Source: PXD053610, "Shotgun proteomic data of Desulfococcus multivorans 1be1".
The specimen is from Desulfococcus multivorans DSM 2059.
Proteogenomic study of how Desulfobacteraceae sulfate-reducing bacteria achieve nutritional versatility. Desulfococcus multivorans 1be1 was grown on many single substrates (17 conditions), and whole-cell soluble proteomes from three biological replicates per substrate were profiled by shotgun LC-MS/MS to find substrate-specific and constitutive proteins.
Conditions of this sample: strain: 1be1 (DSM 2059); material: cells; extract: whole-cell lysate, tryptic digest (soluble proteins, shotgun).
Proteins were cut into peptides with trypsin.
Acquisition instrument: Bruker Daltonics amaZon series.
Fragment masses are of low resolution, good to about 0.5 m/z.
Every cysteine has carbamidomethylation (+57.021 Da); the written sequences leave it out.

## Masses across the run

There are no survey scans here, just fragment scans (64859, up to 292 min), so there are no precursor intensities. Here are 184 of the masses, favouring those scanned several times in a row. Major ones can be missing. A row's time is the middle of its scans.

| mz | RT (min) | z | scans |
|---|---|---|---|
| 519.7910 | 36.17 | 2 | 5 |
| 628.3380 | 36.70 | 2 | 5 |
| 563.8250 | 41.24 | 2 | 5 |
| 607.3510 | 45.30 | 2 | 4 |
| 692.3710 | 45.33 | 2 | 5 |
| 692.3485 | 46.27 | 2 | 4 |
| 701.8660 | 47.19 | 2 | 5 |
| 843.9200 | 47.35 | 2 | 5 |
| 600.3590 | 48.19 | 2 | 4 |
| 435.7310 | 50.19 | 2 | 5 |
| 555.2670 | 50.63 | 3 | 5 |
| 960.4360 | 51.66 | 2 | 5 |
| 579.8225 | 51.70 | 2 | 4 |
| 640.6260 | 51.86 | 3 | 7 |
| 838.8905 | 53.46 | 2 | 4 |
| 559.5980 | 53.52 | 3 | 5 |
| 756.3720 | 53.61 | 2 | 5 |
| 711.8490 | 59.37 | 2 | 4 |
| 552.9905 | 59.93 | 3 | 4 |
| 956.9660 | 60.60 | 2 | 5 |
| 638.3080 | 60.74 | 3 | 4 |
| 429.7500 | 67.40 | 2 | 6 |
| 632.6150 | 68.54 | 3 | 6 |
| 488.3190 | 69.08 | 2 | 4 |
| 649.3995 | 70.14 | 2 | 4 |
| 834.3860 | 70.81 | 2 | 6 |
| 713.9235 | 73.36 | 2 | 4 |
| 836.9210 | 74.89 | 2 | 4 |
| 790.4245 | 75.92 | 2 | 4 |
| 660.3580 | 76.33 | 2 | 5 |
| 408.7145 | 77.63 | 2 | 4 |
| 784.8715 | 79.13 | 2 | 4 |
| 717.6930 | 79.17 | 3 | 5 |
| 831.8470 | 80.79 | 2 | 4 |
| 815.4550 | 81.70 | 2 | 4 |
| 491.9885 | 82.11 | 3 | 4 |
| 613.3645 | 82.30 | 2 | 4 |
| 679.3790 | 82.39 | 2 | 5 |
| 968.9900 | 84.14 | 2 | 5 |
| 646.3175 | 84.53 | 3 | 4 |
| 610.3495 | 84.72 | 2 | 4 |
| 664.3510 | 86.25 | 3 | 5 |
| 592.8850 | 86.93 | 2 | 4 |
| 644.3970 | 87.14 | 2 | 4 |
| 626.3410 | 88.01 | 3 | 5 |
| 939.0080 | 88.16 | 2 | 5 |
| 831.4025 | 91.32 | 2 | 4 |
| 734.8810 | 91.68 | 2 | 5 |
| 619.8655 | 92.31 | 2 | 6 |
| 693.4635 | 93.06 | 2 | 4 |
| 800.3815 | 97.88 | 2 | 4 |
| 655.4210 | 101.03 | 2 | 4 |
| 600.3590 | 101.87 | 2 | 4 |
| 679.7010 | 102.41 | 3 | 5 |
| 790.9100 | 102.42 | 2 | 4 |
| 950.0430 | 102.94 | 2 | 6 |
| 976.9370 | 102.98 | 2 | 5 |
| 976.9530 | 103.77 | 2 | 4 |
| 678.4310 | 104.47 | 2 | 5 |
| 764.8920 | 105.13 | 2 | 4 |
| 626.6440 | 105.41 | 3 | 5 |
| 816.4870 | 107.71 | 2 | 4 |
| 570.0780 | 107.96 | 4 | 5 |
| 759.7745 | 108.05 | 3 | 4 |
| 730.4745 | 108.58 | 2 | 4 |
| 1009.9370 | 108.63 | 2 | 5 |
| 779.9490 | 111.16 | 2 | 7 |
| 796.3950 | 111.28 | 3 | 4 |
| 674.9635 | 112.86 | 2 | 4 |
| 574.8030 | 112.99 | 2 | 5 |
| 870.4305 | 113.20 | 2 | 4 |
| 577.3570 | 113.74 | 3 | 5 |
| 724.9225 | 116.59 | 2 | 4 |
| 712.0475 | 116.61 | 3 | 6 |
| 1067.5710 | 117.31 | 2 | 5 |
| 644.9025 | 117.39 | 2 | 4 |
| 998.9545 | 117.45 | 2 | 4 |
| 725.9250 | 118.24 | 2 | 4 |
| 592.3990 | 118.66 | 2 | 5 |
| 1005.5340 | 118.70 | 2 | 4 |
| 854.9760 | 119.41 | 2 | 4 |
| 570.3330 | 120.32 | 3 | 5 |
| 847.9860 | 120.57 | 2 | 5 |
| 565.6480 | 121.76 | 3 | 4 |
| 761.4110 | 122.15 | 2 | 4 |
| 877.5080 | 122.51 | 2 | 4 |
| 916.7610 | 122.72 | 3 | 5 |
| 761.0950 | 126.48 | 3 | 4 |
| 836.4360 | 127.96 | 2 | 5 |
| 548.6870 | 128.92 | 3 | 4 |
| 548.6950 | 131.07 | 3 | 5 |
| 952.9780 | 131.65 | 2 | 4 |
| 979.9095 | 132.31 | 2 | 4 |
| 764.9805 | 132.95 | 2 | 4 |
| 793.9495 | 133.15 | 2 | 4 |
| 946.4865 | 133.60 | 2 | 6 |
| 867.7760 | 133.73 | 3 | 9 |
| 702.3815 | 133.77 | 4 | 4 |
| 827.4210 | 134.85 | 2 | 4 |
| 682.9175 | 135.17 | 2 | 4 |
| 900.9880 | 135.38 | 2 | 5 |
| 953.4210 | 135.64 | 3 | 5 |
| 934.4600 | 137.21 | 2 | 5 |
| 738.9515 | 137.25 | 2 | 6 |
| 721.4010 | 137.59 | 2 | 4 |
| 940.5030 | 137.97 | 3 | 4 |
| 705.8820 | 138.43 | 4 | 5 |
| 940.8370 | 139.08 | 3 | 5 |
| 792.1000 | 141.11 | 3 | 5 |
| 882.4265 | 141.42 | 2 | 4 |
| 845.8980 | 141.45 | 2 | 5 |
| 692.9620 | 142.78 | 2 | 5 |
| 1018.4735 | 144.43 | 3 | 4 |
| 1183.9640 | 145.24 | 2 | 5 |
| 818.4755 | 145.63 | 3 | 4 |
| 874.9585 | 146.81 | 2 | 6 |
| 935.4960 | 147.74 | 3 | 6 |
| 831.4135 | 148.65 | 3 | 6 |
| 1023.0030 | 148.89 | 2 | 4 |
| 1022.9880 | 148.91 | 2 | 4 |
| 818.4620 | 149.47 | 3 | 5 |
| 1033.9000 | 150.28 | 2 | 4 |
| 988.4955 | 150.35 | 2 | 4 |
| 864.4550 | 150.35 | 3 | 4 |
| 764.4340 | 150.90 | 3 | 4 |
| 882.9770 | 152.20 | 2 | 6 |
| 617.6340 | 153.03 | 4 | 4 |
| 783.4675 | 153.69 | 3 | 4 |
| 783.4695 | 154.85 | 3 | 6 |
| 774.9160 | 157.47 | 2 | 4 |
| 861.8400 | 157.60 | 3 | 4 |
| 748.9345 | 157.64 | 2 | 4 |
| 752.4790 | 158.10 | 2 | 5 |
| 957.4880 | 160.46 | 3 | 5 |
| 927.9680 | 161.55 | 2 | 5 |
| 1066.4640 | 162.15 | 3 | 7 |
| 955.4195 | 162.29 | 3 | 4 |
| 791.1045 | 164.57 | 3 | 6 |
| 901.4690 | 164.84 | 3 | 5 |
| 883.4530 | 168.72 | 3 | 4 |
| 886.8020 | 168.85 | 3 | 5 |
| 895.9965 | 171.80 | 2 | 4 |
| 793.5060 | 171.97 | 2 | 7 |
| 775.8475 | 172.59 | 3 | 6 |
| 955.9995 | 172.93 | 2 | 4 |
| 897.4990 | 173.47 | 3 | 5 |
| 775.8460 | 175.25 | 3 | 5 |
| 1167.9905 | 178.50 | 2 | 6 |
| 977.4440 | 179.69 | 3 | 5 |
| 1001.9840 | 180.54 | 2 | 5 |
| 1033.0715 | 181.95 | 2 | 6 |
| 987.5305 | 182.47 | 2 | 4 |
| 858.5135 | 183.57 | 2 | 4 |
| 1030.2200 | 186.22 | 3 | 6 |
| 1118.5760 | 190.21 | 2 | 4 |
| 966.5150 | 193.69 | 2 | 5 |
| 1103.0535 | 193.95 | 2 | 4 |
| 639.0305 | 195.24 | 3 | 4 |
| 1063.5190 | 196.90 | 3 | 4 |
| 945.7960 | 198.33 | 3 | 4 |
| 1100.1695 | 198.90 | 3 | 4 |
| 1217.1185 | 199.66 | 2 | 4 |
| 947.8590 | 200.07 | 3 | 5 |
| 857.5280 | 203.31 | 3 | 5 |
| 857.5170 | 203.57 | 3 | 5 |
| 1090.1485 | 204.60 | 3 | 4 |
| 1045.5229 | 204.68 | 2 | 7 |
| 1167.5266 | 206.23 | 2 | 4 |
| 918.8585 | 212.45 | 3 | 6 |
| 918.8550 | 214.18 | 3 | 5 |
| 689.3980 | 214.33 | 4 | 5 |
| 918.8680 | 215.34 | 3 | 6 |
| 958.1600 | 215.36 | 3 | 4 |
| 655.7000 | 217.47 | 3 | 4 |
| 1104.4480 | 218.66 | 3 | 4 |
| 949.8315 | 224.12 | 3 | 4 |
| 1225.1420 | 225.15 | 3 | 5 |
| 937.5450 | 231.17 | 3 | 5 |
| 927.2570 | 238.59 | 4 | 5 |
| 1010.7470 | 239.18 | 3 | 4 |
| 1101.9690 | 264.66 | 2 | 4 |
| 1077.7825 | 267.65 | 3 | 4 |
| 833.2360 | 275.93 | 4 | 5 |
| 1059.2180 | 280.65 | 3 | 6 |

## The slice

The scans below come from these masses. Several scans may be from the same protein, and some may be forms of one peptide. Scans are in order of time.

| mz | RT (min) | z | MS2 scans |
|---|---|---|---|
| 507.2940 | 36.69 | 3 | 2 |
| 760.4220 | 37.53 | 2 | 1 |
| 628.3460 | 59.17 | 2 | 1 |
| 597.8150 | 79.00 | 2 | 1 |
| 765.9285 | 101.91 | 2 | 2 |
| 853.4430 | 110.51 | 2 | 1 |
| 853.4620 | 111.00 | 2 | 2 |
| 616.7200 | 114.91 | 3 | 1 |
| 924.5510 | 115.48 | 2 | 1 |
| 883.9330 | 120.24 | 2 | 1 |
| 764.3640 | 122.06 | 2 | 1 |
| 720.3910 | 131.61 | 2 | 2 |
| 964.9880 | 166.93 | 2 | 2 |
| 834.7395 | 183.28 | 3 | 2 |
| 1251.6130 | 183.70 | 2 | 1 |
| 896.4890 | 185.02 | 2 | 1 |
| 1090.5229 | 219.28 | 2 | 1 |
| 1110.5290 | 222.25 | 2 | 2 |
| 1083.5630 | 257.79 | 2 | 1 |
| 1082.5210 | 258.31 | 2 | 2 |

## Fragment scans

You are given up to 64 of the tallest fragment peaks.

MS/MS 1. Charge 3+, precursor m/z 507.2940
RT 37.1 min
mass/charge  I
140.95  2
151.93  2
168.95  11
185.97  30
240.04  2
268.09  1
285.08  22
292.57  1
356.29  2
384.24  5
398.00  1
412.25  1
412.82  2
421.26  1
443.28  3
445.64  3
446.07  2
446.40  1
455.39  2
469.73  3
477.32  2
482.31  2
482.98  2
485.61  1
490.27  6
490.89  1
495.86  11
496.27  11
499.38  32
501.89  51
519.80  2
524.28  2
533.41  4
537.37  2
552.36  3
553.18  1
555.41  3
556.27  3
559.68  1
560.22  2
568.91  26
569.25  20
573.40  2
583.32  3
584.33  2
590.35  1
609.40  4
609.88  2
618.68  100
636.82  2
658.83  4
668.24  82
Interpreted peaks:
  482.31 y(4)
  533.41 y(10)²⁺
  568.91 y(11)²⁺ +A
  618.68 y(12)²⁺ +V
  668.24 y(13)²⁺ +V
  185.97 b(2) +GQ
  285.08 b(3) +V
  384.24 b(4) +V
  609.40 y(12)-H2O²⁺
  658.83 y(13)-H2O²⁺
  168.95 b(2)-NH3
Top hit: GQVVAKPGSITPHTK
P(correct): 99%
Next best: -
Protein: Elongation factor Tu (dsmv_3653, S7T7J2)

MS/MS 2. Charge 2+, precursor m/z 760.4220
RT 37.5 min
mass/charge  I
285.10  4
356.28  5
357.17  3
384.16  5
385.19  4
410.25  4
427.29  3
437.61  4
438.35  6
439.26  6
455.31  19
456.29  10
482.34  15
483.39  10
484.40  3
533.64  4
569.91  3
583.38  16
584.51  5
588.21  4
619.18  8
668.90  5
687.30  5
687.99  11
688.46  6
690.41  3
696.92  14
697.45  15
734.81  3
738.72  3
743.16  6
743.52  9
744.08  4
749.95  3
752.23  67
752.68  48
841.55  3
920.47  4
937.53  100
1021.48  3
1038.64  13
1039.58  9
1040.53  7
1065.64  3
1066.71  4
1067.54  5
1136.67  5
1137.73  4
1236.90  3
Same neutral mass as scan 1, at another charge and at about the same time. Shared peaks include that scan's b(3), b(4) and y(4).
Interpreted peaks:
  482.34 y(4)
  937.53 y(9)
  1065.64 y(10) +K
  1136.67 y(11) +A
  285.10 b(3) +GQV
  384.16 b(4) +V
  455.31 b(5) +A
  1038.64 b(11)
  438.35 b(5)-NH3
  356.28 a(4)
  427.29 a(5)
  583.38 y(5) or b(6)
  1039.58 b(11) iso1
  1137.73 y(11) iso1
Top hit: GQVVAKPGSITPHTK
P(correct): 99%
Next best: -
Protein: Elongation factor Tu (dsmv_3653, S7T7J2)

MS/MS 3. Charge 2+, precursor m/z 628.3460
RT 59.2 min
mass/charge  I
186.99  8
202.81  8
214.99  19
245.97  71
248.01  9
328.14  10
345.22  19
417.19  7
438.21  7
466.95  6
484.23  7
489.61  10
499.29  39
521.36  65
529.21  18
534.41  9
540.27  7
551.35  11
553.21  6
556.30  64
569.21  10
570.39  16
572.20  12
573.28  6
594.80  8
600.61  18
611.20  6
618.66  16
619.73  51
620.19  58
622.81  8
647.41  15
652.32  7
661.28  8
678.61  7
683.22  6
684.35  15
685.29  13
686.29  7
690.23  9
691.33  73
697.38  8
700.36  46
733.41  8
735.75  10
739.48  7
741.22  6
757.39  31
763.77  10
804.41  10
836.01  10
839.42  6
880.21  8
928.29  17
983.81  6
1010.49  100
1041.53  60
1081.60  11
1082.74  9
Interpreted peaks:
  245.97 y(2) +AR
  345.22 y(3) +V
  499.29 y(5) +PG
  556.30 y(6) +G
  684.35 y(7) +Q
  928.29 y(9) +DE
  1041.53 y(10) +I
  521.36 y(10)²⁺
  214.99 b(2) +TI
  572.20 b(5) +IDE
  700.36 b(6) +Q
  757.39 b(7) +G
  1010.49 b(10) +PGV
  1081.60 b(11) +A
  683.22 b(6)-NH3
  739.48 b(7)-H2O
  186.99 a(2)
  328.14 b(3) or y(3)-NH3
  619.73 precursor-H2O²⁺
  620.19 precursor-NH3²⁺
  1082.74 b(11) iso1
Top hit: TIIDEQGPGVAR
P(correct): 99%
Next best: -
Protein: DUF1638 domain-containing protein (dsmv_1145, S7U589)

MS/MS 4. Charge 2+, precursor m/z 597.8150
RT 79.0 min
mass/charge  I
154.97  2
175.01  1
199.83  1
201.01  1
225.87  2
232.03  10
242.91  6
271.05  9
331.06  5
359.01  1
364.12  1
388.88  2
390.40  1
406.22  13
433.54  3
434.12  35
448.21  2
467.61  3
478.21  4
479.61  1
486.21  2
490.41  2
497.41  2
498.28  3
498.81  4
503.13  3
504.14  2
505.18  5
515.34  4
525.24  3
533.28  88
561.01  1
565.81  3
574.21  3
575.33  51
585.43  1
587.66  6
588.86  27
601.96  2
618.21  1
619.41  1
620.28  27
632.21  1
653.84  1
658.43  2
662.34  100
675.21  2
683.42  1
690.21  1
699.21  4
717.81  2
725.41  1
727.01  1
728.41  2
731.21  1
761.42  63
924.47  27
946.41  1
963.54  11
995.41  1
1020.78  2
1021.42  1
Interpreted peaks:
  232.03 y(2) +GR
  331.06 y(3) +V
  478.21 y(4) +F
  575.33 y(5) +P
  662.34 y(6) +S
  761.42 y(7) +V
  924.47 y(8) +Y
  498.28 y(9)²⁺ +A
  271.05 b(4)
  434.12 b(5) +Y
  533.28 b(6) +V
  620.28 b(7) +S
  963.54 b(10) +PFV
  515.34 b(6)-H2O
  699.21 b(8)-H2O
  406.22 a(5)
  505.18 a(6)
  588.86 precursor-H2O²⁺
Top hit: AGAAYVSPFVGR
P(correct): 99%
Next best: -
Protein: Probable transaldolase (tal, S7U6Z8)

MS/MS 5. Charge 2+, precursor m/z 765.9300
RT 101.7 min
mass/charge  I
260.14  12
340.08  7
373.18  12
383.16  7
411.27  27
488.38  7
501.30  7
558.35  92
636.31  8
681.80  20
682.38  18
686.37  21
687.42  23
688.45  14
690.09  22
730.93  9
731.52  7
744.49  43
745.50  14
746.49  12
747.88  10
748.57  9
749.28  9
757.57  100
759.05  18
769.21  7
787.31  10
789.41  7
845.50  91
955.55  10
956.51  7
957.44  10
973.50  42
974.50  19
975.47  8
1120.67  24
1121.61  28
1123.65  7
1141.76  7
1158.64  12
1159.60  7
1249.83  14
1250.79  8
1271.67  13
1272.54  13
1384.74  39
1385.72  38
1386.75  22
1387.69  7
Interpreted peaks:
  260.14 y(2) +IK
  501.30 y(4) +QL
  687.42 y(6) +EG
  744.49 y(7) +G
  845.50 y(8) +T
  1120.67 y(10) +FQ
  1249.83 y(11) +E
  681.80 y(12)²⁺ +L
  411.27 b(4)
  686.37 b(6) +FQ
  787.31 b(7) +T
  1158.64 b(11)
  1271.67 b(12) +L
  1384.74 b(13) +I
  383.16 a(4)
  373.18 y(3) or y(7)²⁺
  558.35 y(5) or b(5)
  955.55 y(9)-H2O or b(9)-H2O
  973.50 y(9) or b(9)
  745.50 y(7) iso1
  1159.60 b(11) iso1
  1250.79 y(11) iso1
  1272.54 b(12) iso1
  1385.72 b(13) iso1
Top hit: APLEFQTGEGQLIK
P(correct): 99%
Next best: -
Protein: Peptidyl-prolyl cis-trans isomerase (dsmv_1557, S7V7D4)

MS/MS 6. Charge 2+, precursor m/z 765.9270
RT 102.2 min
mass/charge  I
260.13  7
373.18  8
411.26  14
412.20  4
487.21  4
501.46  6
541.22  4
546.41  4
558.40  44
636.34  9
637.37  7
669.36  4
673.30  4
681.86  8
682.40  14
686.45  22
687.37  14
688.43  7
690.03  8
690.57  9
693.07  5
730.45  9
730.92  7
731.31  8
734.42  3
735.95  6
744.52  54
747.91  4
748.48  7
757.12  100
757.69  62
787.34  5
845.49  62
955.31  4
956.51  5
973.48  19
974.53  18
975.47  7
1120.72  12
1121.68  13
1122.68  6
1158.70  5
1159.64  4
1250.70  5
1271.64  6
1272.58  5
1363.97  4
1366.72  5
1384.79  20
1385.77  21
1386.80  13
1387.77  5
The same precursor as scan 5 and at about the same time. Shared peaks include scan 5's b(12), b(13), y(2), y(4), y(7), y(8), y(10) and y(12)²⁺.
Interpreted peaks:
  260.13 y(2) +IK
  373.18 y(3) +L
  501.46 y(4) +Q
  744.52 y(7) +GEG
  845.49 y(8) +T
  1120.72 y(10) +FQ
  681.86 y(12)²⁺ +LE
  730.45 y(13)²⁺ +P
  411.26 b(4)
  686.45 b(6) +FQ
  787.34 b(7) +T
  1158.70 b(11)
  1271.64 b(12) +L
  1384.79 b(13) +I
  1366.72 b(13)-H2O
  558.40 y(5) or b(5)
  973.48 y(9) or b(9)
  757.12 precursor-H2O²⁺
  412.20 b(4) iso1
  1159.64 b(11) iso1
  1272.58 b(12) iso1
  1385.77 b(13) iso1
Top hit: APLEFQTGEGQLIK
P(correct): 99%
Next best: -
Protein: Peptidyl-prolyl cis-trans isomerase (dsmv_1557, S7V7D4)

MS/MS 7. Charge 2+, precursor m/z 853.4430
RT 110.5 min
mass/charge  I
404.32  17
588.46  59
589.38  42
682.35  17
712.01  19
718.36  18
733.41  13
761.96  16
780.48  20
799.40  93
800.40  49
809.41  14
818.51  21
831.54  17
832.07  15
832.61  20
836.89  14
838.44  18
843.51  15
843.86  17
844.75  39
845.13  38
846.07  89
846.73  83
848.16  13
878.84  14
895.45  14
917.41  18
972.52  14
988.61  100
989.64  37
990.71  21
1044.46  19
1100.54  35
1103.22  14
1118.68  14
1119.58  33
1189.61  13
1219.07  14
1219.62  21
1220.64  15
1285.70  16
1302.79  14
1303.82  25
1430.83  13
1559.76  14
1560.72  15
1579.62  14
Interpreted peaks:
  404.32 y(3) +KEK
  588.46 y(5) +AL
  818.51 y(7) +TE
  988.61 y(9) +GI
  718.36 b(7)
  1118.68 b(11)
  1189.61 b(12) +A
  1302.79 b(13) +L
  1430.83 b(14) +K
  1559.76 b(15) +E
  780.48 b(15)²⁺
  1100.54 b(11)-H2O
  844.75 precursor-H2O²⁺
  1560.72 b(15) iso1
Top hit: AITAMTEGITEALKEK
P(correct): 99%
Next best: -
Protein: Histone family protein DNA-binding protein (dsmv_3416, S7UK68)

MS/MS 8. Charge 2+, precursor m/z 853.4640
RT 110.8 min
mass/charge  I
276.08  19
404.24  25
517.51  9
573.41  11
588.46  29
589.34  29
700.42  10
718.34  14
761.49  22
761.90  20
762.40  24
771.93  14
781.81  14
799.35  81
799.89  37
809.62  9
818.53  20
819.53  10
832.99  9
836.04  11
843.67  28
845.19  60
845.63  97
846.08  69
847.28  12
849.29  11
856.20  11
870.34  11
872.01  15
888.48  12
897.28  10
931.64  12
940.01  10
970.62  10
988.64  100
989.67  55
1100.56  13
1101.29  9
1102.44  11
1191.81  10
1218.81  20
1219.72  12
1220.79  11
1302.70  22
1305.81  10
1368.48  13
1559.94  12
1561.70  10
The same precursor as scan 7 and at about the same time. Shared peaks include that scan's b(7), b(13), b(15), y(3), y(5), y(7) and y(9).
Interpreted peaks:
  276.08 y(2) +EK
  404.24 y(3) +K
  517.51 y(4) +L
  588.46 y(5) +A
  818.53 y(7) +TE
  931.64 y(8) +I
  988.64 y(9) +G
  1218.81 y(11) +TE
  761.49 y(14)²⁺ +TAM
  589.34 b(6)
  718.34 b(7) +E
  888.48 b(9) +GI
  1302.70 b(13)
  1559.94 b(15) +KE
  970.62 y(9)-H2O
  1100.56 b(11)-H2O
  700.42 b(7)-H2O or y(6)-NH3
  819.53 y(7) iso1
  989.67 y(9) iso1
  1219.72 y(11) iso1
Top hit: AITAMTEGITEALKEK
P(correct): 99%
Next best: -
Protein: Histone family protein DNA-binding protein (dsmv_3416, S7UK68)

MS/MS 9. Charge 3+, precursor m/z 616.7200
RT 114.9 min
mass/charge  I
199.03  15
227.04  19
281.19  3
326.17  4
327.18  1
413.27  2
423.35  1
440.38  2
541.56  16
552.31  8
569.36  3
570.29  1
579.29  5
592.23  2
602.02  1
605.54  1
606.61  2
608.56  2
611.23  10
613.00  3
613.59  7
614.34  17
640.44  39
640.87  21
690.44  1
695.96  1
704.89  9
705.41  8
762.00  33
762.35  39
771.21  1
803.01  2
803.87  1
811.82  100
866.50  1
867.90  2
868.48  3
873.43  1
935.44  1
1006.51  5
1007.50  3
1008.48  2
Interpreted peaks:
  281.19 y(8)³⁺
  640.44 y(12)²⁺
  704.89 y(13)²⁺ +E
  762.35 y(14)²⁺ +N
  811.82 y(15)²⁺ +V
  541.56 y(15)³⁺
  868.48 y(16)²⁺ +L
  579.29 y(16)³⁺
  227.04 b(2) +IL
  326.17 b(3) +V
  569.36 b(5) +NE
  552.31 b(5)-NH3
  199.03 a(2)
  570.29 b(5) iso1
Top hit: ILVNEPVEIVGIRPTAK
P(correct): 90%
Next best: -
Protein: Elongation factor Tu (dsmv_3653, S7T7J2)

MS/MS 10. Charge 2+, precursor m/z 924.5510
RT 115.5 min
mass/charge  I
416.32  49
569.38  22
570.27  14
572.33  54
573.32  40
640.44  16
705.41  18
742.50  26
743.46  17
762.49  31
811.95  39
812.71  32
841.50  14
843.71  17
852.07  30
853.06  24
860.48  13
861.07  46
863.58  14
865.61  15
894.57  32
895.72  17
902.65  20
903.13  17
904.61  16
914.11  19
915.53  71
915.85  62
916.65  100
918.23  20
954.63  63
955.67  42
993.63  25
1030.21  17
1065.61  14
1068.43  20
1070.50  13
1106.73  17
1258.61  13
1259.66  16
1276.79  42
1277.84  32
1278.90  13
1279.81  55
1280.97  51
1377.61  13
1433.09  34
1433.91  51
The same neutral mass as scan 9, at another charge. The peaks in common include that scan's b(5), y(12)²⁺ and y(15)²⁺.
Interpreted peaks:
  416.32 y(4)
  572.33 y(5) +R
  742.50 y(7) +GI
  841.50 y(8) +V
  954.63 y(9) +I
  1279.81 y(12) +PVE
  640.44 y(12)²⁺
  705.41 y(13)²⁺ +E
  811.95 y(15)²⁺ +VN
  569.38 b(5)
  894.57 b(8) +PVE
  1106.73 b(10) +IV
  1276.79 b(12) +GI
  1065.61 y(10)-H2O
  915.53 precursor-H2O²⁺
  895.72 b(8) iso1
  955.67 y(9) iso1
  1277.84 b(12) iso1
  1280.97 y(12) iso1
Top hit: ILVNEPVEIVGIRPTAK
P(correct): 99%
Next best: -
Protein: Elongation factor Tu (dsmv_3653, S7T7J2)

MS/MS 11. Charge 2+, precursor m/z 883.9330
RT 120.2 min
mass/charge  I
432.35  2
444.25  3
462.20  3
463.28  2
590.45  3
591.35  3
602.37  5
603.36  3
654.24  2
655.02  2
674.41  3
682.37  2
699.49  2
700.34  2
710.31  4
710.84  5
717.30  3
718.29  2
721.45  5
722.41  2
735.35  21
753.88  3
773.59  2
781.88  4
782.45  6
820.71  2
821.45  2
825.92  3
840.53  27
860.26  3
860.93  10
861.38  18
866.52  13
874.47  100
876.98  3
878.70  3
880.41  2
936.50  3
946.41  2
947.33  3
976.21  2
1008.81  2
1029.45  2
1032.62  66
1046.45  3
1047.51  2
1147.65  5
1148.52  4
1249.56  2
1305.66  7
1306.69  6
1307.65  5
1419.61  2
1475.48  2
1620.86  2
Interpreted peaks:
  432.35 y(4)
  590.45 y(6) +GT
  721.45 y(7) +M
  1032.62 y(10) +PDV
  1147.65 y(11) +D
  1305.66 y(13) +GT
  781.88 y(16)²⁺ +GSI
  462.20 b(5)
  735.35 b(8) +GTD
  947.33 b(10) +PD
  1046.45 b(11) +V
  1620.86 b(17)
  444.25 b(5)-H2O
  602.37 b(7)-H2O
  717.30 b(8)-H2O
  874.47 precursor-H2O²⁺
  718.29 b(8)-H2O iso1
  722.41 y(7) iso1
  1047.51 b(11) iso1
  1148.52 y(11) iso1
  1306.69 y(13) iso1
Top hit: GFGSIGTDPDVMGTTLAK
P(correct): 99%
Next best: -
Protein: Periplasmic binding protein domain containing protein (dsmv_2981, S7TM56)

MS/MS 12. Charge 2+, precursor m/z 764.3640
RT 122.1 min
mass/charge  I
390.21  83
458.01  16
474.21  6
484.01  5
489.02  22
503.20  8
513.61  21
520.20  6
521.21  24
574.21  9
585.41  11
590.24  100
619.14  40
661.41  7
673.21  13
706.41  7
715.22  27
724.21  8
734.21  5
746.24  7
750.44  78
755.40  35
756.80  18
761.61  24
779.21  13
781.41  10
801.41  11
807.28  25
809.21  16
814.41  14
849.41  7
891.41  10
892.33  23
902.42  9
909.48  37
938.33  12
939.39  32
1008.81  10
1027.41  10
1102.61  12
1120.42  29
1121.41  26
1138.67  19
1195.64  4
Interpreted peaks:
  390.21 y(3) +NEK
  503.20 y(4) +L
  590.24 y(5) +S
  909.48 y(8) +MGM
  520.20 b(5)
  619.14 b(6) +V
  750.44 b(7) +M
  807.28 b(8) +G
  938.33 b(9) +M
  1138.67 b(11) +SL
  891.41 y(8)-H2O
  892.33 y(8)-NH3
  1120.42 b(11)-H2O
  755.40 precursor-H2O²⁺
  1121.41 b(11)-H2O iso1
Top hit: GFEDAVMGMSLNEK
P(correct): 99%
Next best: -
Protein: Peptidyl-prolyl cis-trans isomerase (dsmv_1557, S7V7D4)

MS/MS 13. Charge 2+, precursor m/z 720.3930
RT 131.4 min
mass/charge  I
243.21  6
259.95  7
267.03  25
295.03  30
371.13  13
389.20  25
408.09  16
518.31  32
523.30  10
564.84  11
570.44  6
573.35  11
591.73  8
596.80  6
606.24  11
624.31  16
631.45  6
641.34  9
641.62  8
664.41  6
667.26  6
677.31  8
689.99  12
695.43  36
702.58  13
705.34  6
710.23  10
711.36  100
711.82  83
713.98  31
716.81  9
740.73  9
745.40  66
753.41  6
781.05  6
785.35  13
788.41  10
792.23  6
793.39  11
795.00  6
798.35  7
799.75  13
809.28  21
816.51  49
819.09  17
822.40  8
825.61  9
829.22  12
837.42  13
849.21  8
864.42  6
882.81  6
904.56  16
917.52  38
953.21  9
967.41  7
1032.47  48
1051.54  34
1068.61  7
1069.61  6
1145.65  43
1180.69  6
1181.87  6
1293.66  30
Interpreted peaks:
  389.20 y(3) +EIK
  518.31 y(4) +E
  631.45 y(5) +I
  745.40 y(6) +N
  816.51 y(7) +A
  917.52 y(8) +T
  1032.47 y(9) +D
  1145.65 y(10) +I
  573.35 y(10)²⁺
  295.03 b(2) +FF
  408.09 b(3) +I
  523.30 b(4) +D
  624.31 b(5) +T
  695.43 b(6) +A
  809.28 b(7) +N
  1051.54 b(9) +IE
  1180.69 b(10) +E
  1293.66 b(11) +I
  243.21 y(2)-NH3
  606.24 b(5)-H2O
  677.31 b(6)-H2O
  792.23 b(7)-NH3
  904.56 b(8)-H2O
  267.03 a(2)
  711.36 precursor-H2O²⁺
Top hit: FFIDTANIEEIK
P(correct): 99%
Next best: -
Protein: Probable transaldolase (tal, S7U6Z8)

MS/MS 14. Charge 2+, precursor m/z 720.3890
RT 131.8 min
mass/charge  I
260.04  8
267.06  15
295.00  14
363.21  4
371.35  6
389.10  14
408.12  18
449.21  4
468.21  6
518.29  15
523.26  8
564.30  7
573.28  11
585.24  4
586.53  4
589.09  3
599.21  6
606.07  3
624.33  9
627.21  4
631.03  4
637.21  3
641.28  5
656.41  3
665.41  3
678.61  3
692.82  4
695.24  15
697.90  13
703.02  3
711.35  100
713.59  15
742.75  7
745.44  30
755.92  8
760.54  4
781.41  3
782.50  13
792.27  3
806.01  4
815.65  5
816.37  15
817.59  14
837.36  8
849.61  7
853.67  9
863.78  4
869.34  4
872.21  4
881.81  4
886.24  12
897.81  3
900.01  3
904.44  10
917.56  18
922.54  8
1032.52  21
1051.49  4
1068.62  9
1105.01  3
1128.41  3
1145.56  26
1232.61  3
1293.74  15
The same precursor as scan 13 and at about the same time. Shared peaks include that scan's y(3), y(4), y(6), y(7), y(8), y(9), y(10) and y(10)²⁺.
Interpreted peaks:
  260.04 y(2) +IK
  389.10 y(3) +E
  518.29 y(4) +E
  745.44 y(6) +NI
  816.37 y(7) +A
  917.56 y(8) +T
  1032.52 y(9) +D
  1145.56 y(10) +I
  573.28 y(10)²⁺
  295.00 b(2) +FF
  408.12 b(3) +I
  523.26 b(4) +D
  624.33 b(5) +T
  695.24 b(6) +A
  922.54 b(8) +NI
  1051.49 b(9) +E
  1293.74 b(11) +EI
  371.35 y(3)-H2O
  792.27 b(7)-NH3
  904.44 b(8)-H2O
  267.06 a(2)
  781.41 a(7)
  711.35 precursor-H2O²⁺
Top hit: FFIDTANIEEIK
P(correct): 99%
Next best: -
Protein: Probable transaldolase (tal, S7U6Z8)

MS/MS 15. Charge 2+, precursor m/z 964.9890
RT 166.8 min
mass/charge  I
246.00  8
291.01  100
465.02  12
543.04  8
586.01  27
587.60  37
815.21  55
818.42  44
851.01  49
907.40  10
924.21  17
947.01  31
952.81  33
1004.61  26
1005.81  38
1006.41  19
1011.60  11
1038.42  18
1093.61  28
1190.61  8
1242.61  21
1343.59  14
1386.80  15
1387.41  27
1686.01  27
Interpreted peaks:
  246.00 y(2) +VK
  818.42 y(7)
  1004.61 y(8) +W
  1190.61 y(9) +W
  1386.80 y(11) +PV
  815.21 y(14)²⁺ +GGE
  851.01 y(15)²⁺ +A
  543.04 b(6)
  1242.61 b(11)
  1343.59 b(12) +T
  907.40 b(9)-H2O
  1093.61 b(10)-H2O
Top hit: EVAGGEPVWWMTPGWVK
P(correct): 99%
Next best: -
Protein: DUF1638 domain-containing protein (dsmv_1145, S7U589)

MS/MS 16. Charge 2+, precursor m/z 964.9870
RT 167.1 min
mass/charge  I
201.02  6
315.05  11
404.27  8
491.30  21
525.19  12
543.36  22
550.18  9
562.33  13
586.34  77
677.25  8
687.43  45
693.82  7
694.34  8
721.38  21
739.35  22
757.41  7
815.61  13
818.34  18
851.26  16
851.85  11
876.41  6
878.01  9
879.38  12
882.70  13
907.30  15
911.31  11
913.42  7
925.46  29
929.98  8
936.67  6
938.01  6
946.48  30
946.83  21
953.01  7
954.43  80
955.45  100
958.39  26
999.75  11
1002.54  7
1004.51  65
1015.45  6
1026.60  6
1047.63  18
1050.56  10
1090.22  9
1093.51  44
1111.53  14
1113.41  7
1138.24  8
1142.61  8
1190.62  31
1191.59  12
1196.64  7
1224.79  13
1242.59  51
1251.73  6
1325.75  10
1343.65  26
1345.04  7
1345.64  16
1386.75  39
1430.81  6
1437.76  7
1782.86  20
Same precursor as scan 15 and at about the same time. Recurring here: scan 15's b(11), b(12), y(7), y(8), y(9), y(11), y(14)²⁺ and y(15)²⁺.
Interpreted peaks:
  586.34 y(5)
  687.43 y(6) +T
  818.34 y(7) +M
  1004.51 y(8) +W
  1190.62 y(9) +W
  1386.75 y(11) +PV
  694.34 y(11)²⁺
  815.61 y(14)²⁺ +GGE
  851.26 y(15)²⁺ +A
  543.36 b(6)
  739.35 b(8) +PV
  925.46 b(9) +W
  1111.53 b(10) +W
  1242.59 b(11) +M
  1343.65 b(12) +T
  1782.86 b(16)
  525.19 b(6)-H2O
  721.38 b(8)-H2O
  1093.51 b(10)-H2O
  201.02 a(2)
  1191.59 y(9) iso1
Top hit: EVAGGEPVWWMTPGWVK
P(correct): 99%
Next best: -
Protein: DUF1638 domain-containing protein (dsmv_1145, S7U589)

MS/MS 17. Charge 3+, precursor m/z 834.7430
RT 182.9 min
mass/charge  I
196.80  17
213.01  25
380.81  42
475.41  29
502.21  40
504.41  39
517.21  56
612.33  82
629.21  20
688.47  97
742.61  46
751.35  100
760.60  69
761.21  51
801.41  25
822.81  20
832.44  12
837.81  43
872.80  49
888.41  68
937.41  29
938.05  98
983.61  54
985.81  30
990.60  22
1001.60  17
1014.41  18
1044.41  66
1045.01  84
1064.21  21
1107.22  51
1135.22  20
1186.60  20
Interpreted peaks:
  475.41 y(4)
  760.60 y(7) +MPG
  380.81 y(7)²⁺
  990.60 y(9) +MV
  751.35 y(14)²⁺
  688.47 b(7)
  801.41 b(8) +L
  888.41 b(9) +S
  1001.60 b(10) +L
  822.81 b(16)²⁺
  937.41 b(18)²⁺ +VM
  1014.41 b(20)²⁺ +PG
  983.61 b(10)-H2O
  629.21 y(6) or y(12)-H2O²⁺
Top hit: TTDVTGILSLPEGVEMVMPGDNVK
P(correct): 90%
Next best: -
Protein: Elongation factor Tu (dsmv_3653, S7T7J2)

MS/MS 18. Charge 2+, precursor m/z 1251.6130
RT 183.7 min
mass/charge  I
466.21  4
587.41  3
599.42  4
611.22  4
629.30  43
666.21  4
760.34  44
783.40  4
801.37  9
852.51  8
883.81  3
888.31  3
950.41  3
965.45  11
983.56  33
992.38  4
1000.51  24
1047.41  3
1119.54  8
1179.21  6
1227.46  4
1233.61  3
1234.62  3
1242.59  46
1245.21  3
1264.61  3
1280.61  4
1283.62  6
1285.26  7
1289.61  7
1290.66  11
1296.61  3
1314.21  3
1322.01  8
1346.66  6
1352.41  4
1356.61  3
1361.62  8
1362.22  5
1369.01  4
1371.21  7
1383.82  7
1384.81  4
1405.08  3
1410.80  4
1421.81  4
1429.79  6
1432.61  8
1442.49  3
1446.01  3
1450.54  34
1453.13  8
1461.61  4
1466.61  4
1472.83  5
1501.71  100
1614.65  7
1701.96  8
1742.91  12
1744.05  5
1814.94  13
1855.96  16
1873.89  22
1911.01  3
Same neutral mass as scan 17, at another charge. Shared peaks include that scan's b(8), b(9) and y(7).
Interpreted peaks:
  629.30 y(6)
  760.34 y(7) +M
  1119.54 y(10) +EMV
  1501.71 y(14)
  1614.65 y(15) +L
  1701.96 y(16) +S
  1814.94 y(17) +L
  801.37 b(8)
  888.31 b(9) +S
  1383.82 b(14)
  1742.91 b(17) +EMV
  1873.89 b(18) +M
  611.22 y(6)-H2O
  1911.01 y(18)-NH3
  783.40 b(8)-H2O
  983.56 b(10)-H2O
  1855.96 b(18)-H2O
  1242.59 precursor-H2O²⁺
  1384.81 b(14) iso1
  1744.05 b(17) iso1
Top hit: TTDVTGILSLPEGVEMVMPGDNVK
P(correct): 90%
Next best: -
Protein: Elongation factor Tu (dsmv_3653, S7T7J2)

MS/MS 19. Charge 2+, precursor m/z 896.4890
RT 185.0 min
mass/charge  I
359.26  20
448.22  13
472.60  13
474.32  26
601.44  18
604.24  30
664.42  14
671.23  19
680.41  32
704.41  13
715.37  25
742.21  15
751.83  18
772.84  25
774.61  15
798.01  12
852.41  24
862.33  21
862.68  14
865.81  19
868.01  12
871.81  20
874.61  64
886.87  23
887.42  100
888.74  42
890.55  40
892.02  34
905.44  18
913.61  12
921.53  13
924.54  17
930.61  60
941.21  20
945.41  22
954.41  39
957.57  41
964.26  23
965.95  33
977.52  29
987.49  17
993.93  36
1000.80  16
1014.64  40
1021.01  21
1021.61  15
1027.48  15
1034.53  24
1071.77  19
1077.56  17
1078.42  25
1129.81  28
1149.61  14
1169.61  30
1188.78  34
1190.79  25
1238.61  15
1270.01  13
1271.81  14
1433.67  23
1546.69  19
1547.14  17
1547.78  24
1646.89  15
Interpreted peaks:
  359.26 y(3) +IVK
  472.60 y(4) +L
  601.44 y(5) +E
  930.61 y(8) +DDV
  1077.56 y(9) +F
  1190.79 y(10) +L
  868.01 y(16)²⁺
  715.37 b(8)
  862.33 b(9) +F
  977.52 b(10) +D
  1433.67 b(14)
  1546.69 b(15) +I
  913.61 y(8)-NH3
  1271.81 y(11)-H2O
  1646.89 y(15)-NH3
  887.42 precursor-H2O²⁺
Top hit: GASSAEVLFDDVELIVK
P(correct): 99%
Next best: -
Protein: Uncharacterized protein (dsmv_3525, S7UHF6)

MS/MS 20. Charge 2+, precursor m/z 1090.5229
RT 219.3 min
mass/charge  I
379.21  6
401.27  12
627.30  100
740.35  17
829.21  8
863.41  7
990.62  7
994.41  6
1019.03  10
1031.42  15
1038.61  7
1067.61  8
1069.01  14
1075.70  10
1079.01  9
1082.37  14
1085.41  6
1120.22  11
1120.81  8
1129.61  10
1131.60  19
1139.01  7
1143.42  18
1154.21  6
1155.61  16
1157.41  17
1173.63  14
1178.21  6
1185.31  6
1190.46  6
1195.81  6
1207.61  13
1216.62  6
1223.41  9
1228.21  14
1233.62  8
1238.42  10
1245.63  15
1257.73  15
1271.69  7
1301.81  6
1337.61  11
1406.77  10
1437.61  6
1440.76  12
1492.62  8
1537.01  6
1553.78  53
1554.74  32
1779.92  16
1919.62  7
Interpreted peaks:
  401.27 y(3) +PER
  627.30 y(5) +PE
  740.35 y(6) +I
  990.62 y(8) +SY
  1075.70 b(9)
  1440.76 b(12) +DSY
  1553.78 b(13) +I
  1779.92 b(15) +PE
  1271.69 y(11)-H2O
  1173.63 b(10)-NH3
  863.41 a(7)
  1554.74 b(13) iso1
Top hit: CIFELLDAIDSYIPEPER
P(correct): 85%
Next best: -
Protein: Elongation factor Tu (dsmv_3653, S7T7J2)

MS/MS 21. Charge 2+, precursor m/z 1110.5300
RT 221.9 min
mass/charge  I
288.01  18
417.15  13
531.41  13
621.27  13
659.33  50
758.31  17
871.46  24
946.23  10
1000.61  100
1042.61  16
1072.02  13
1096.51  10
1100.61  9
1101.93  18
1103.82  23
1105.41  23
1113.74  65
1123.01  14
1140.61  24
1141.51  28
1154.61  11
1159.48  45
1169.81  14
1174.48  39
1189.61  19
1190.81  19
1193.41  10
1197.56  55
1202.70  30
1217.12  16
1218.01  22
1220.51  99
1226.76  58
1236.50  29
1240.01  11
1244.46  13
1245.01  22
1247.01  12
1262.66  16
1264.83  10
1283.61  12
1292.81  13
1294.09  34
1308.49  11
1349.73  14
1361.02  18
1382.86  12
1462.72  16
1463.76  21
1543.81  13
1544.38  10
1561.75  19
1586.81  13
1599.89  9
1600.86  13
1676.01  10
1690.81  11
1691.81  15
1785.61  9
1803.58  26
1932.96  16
Interpreted peaks:
  288.01 y(2) +LR
  417.15 y(3) +E
  659.33 y(5) +EL
  758.31 y(6) +V
  871.46 y(7) +L
  1000.61 y(8) +E
  1113.74 y(9) +I
  1226.76 y(10) +L
  1599.89 y(13) +DEE
  621.27 b(5)
  1220.51 b(10)
  1349.73 b(11) +E
  1462.72 b(12) +L
  1561.75 b(13) +V
  1690.81 b(14) +E
  1803.58 b(15) +L
  1932.96 b(16) +E
  1543.81 b(13)-H2O
Top hit: CDMVDDEELIELVELELR
P(correct): 99%
Next best: -
Protein: Elongation factor Tu (dsmv_3653, S7T7J2)

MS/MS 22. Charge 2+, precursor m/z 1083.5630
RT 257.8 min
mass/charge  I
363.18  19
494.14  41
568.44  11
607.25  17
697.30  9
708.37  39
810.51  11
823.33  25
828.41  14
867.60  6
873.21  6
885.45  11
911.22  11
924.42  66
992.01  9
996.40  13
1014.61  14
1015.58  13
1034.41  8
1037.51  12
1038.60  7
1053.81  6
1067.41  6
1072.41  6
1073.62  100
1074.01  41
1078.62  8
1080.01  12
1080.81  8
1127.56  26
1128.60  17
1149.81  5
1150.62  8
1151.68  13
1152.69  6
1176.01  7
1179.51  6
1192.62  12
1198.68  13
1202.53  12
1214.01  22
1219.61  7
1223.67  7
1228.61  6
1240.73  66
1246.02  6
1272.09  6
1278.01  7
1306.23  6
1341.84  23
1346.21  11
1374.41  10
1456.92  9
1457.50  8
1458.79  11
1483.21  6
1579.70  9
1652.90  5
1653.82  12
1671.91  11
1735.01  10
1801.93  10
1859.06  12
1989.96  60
Interpreted peaks:
  363.18 y(3) +GMR
  494.14 y(4) +M
  607.25 y(5) +I
  708.37 y(6) +T
  823.33 y(7) +D
  924.42 y(8) +T
  1037.51 y(9) +I
  1150.62 y(10) +L
  1735.01 y(16)
  828.41 b(9)
  885.45 b(10) +G
  1014.61 b(11) +E
  1127.56 b(12) +L
  1240.73 b(13) +I
  1341.84 b(14) +T
  1801.93 b(18)
  1859.06 b(19) +G
  1989.96 b(20) +M
  568.44 b(7)-H2O
  697.30 b(8)-H2O
  810.51 b(9)-H2O
  996.40 b(11)-H2O
  1223.67 b(13)-NH3
  1652.90 b(17)-H2O
  1073.62 precursor-H2O²⁺
  1038.60 y(9) iso1
  1128.60 b(12) iso1
Top hit: GAGMLGVELGELITDTIMGMR picked at isotope +2
P(correct): 99%
Next best: -
Protein: Metal dependent phosphohydrolase (dsmv_0100, S7TYL2)

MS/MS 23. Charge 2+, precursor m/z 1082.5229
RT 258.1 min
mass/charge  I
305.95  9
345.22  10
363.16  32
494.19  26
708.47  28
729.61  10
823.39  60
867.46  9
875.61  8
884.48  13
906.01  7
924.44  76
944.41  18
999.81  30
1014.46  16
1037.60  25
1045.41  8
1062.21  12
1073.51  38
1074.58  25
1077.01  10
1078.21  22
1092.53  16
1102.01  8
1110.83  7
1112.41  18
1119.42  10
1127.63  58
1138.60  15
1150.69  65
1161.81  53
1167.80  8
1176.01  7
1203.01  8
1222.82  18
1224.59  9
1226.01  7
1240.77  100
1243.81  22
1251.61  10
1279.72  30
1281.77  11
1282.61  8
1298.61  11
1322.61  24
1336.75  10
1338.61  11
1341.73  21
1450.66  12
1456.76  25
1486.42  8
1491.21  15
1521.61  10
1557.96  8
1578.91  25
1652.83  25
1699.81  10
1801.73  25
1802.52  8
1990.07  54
Interpreted peaks:
  363.16 y(3) +GMR
  494.19 y(4) +M
  708.47 y(6) +TI
  823.39 y(7) +D
  924.44 y(8) +T
  1037.60 y(9) +I
  1150.69 y(10) +L
  1279.72 y(11) +E
  1336.75 y(12) +G
  1578.91 y(14) +EL
  1014.46 b(11)
  1127.63 b(12) +L
  1240.77 b(13) +I
  1341.73 b(14) +T
  1456.76 b(15) +D
  1557.96 b(16) +T
  1990.07 b(20)
  345.22 y(3)-H2O
  867.46 b(10)-H2O
  1652.83 b(17)-H2O
  1073.51 precursor-H2O²⁺
Top hit: GAGMLGVELGELITDTIMGMR
P(correct): 99%
Next best: -
Protein: Metal dependent phosphohydrolase (dsmv_0100, S7TYL2)

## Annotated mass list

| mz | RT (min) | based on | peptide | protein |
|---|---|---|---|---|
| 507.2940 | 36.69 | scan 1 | GQVVAKPGSITPHTK | Elongation factor Tu (S7T7J2) |
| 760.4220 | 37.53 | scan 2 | GQVVAKPGSITPHTK | Elongation factor Tu (S7T7J2) |
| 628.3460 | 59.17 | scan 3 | TIIDEQGPGVAR | DUF1638 domain-containing protein (S7U589) |
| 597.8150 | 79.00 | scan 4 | AGAAYVSPFVGR | tal |
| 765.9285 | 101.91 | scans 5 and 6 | APLEFQTGEGQLIK | Peptidyl-prolyl cis-trans isomerase (S7V7D4) |
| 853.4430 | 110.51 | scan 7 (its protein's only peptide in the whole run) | AITAMTEGITEALKEK | Histone family protein DNA-binding protein (S7UK68) (rests on one peptide) |
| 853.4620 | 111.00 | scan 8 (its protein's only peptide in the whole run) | AITAMTEGITEALKEK | Histone family protein DNA-binding protein (S7UK68) (rests on one peptide) |
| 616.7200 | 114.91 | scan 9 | ILVNEPVEIVGIRPTAK | Elongation factor Tu (S7T7J2) |
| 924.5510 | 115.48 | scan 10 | ILVNEPVEIVGIRPTAK | Elongation factor Tu (S7T7J2) |
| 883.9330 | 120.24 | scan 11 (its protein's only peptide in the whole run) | GFGSIGTDPDVMGTTLAK | Periplasmic binding protein domain containing protein (S7TM56) (rests on one peptide) |
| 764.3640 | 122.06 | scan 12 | GFEDAVMGMSLNEK | Peptidyl-prolyl cis-trans isomerase (S7V7D4) |
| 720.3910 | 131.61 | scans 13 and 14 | FFIDTANIEEIK | tal |
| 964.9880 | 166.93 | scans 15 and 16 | EVAGGEPVWWMTPGWVK | DUF1638 domain-containing protein (S7U589) |
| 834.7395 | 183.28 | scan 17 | TTDVTGILSLPEGVEMVMPGDNVK | Elongation factor Tu (S7T7J2) |
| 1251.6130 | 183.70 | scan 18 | TTDVTGILSLPEGVEMVMPGDNVK | Elongation factor Tu (S7T7J2) |
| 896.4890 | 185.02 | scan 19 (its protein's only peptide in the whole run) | GASSAEVLFDDVELIVK | Uncharacterized protein (S7UHF6) (rests on one peptide) |
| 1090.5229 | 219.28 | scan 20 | CIFELLDAIDSYIPEPER | Elongation factor Tu (S7T7J2) |
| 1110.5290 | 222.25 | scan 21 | CDMVDDEELIELVELELR | Elongation factor Tu (S7T7J2) |
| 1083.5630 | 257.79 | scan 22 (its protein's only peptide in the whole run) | GAGMLGVELGELITDTIMGMR picked at isotope +2 | Metal dependent phosphohydrolase (S7TYL2) (rests on one peptide) |
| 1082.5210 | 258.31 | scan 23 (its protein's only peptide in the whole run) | GAGMLGVELGELITDTIMGMR | Metal dependent phosphohydrolase (S7TYL2) (rests on one peptide) |

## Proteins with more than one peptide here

- Scans 1, 2, 9, 10, 17, 18, 20 and 21: 5 peptides of Elongation factor Tu (dsmv_3653, S7T7J2). These scans cover residues 61-78, 114-131, 163-179, 216-230 and 261-284 of its 320 residues.
- Scans 3, 15 and 16: 2 peptides of DUF1638 domain-containing protein (dsmv_1145, S7U589). These scans cover residues 89-100 and 122-138 of its 222 residues.
- Scans 4, 13 and 14: 2 peptides of Probable transaldolase (tal, S7U6Z8). These scans cover residues 3-14 and 121-132 of its 214 residues.
- Scans 5, 6 and 12: 2 peptides of Peptidyl-prolyl cis-trans isomerase (dsmv_1557, S7V7D4). These scans cover residues 32-59 of its 165 residues.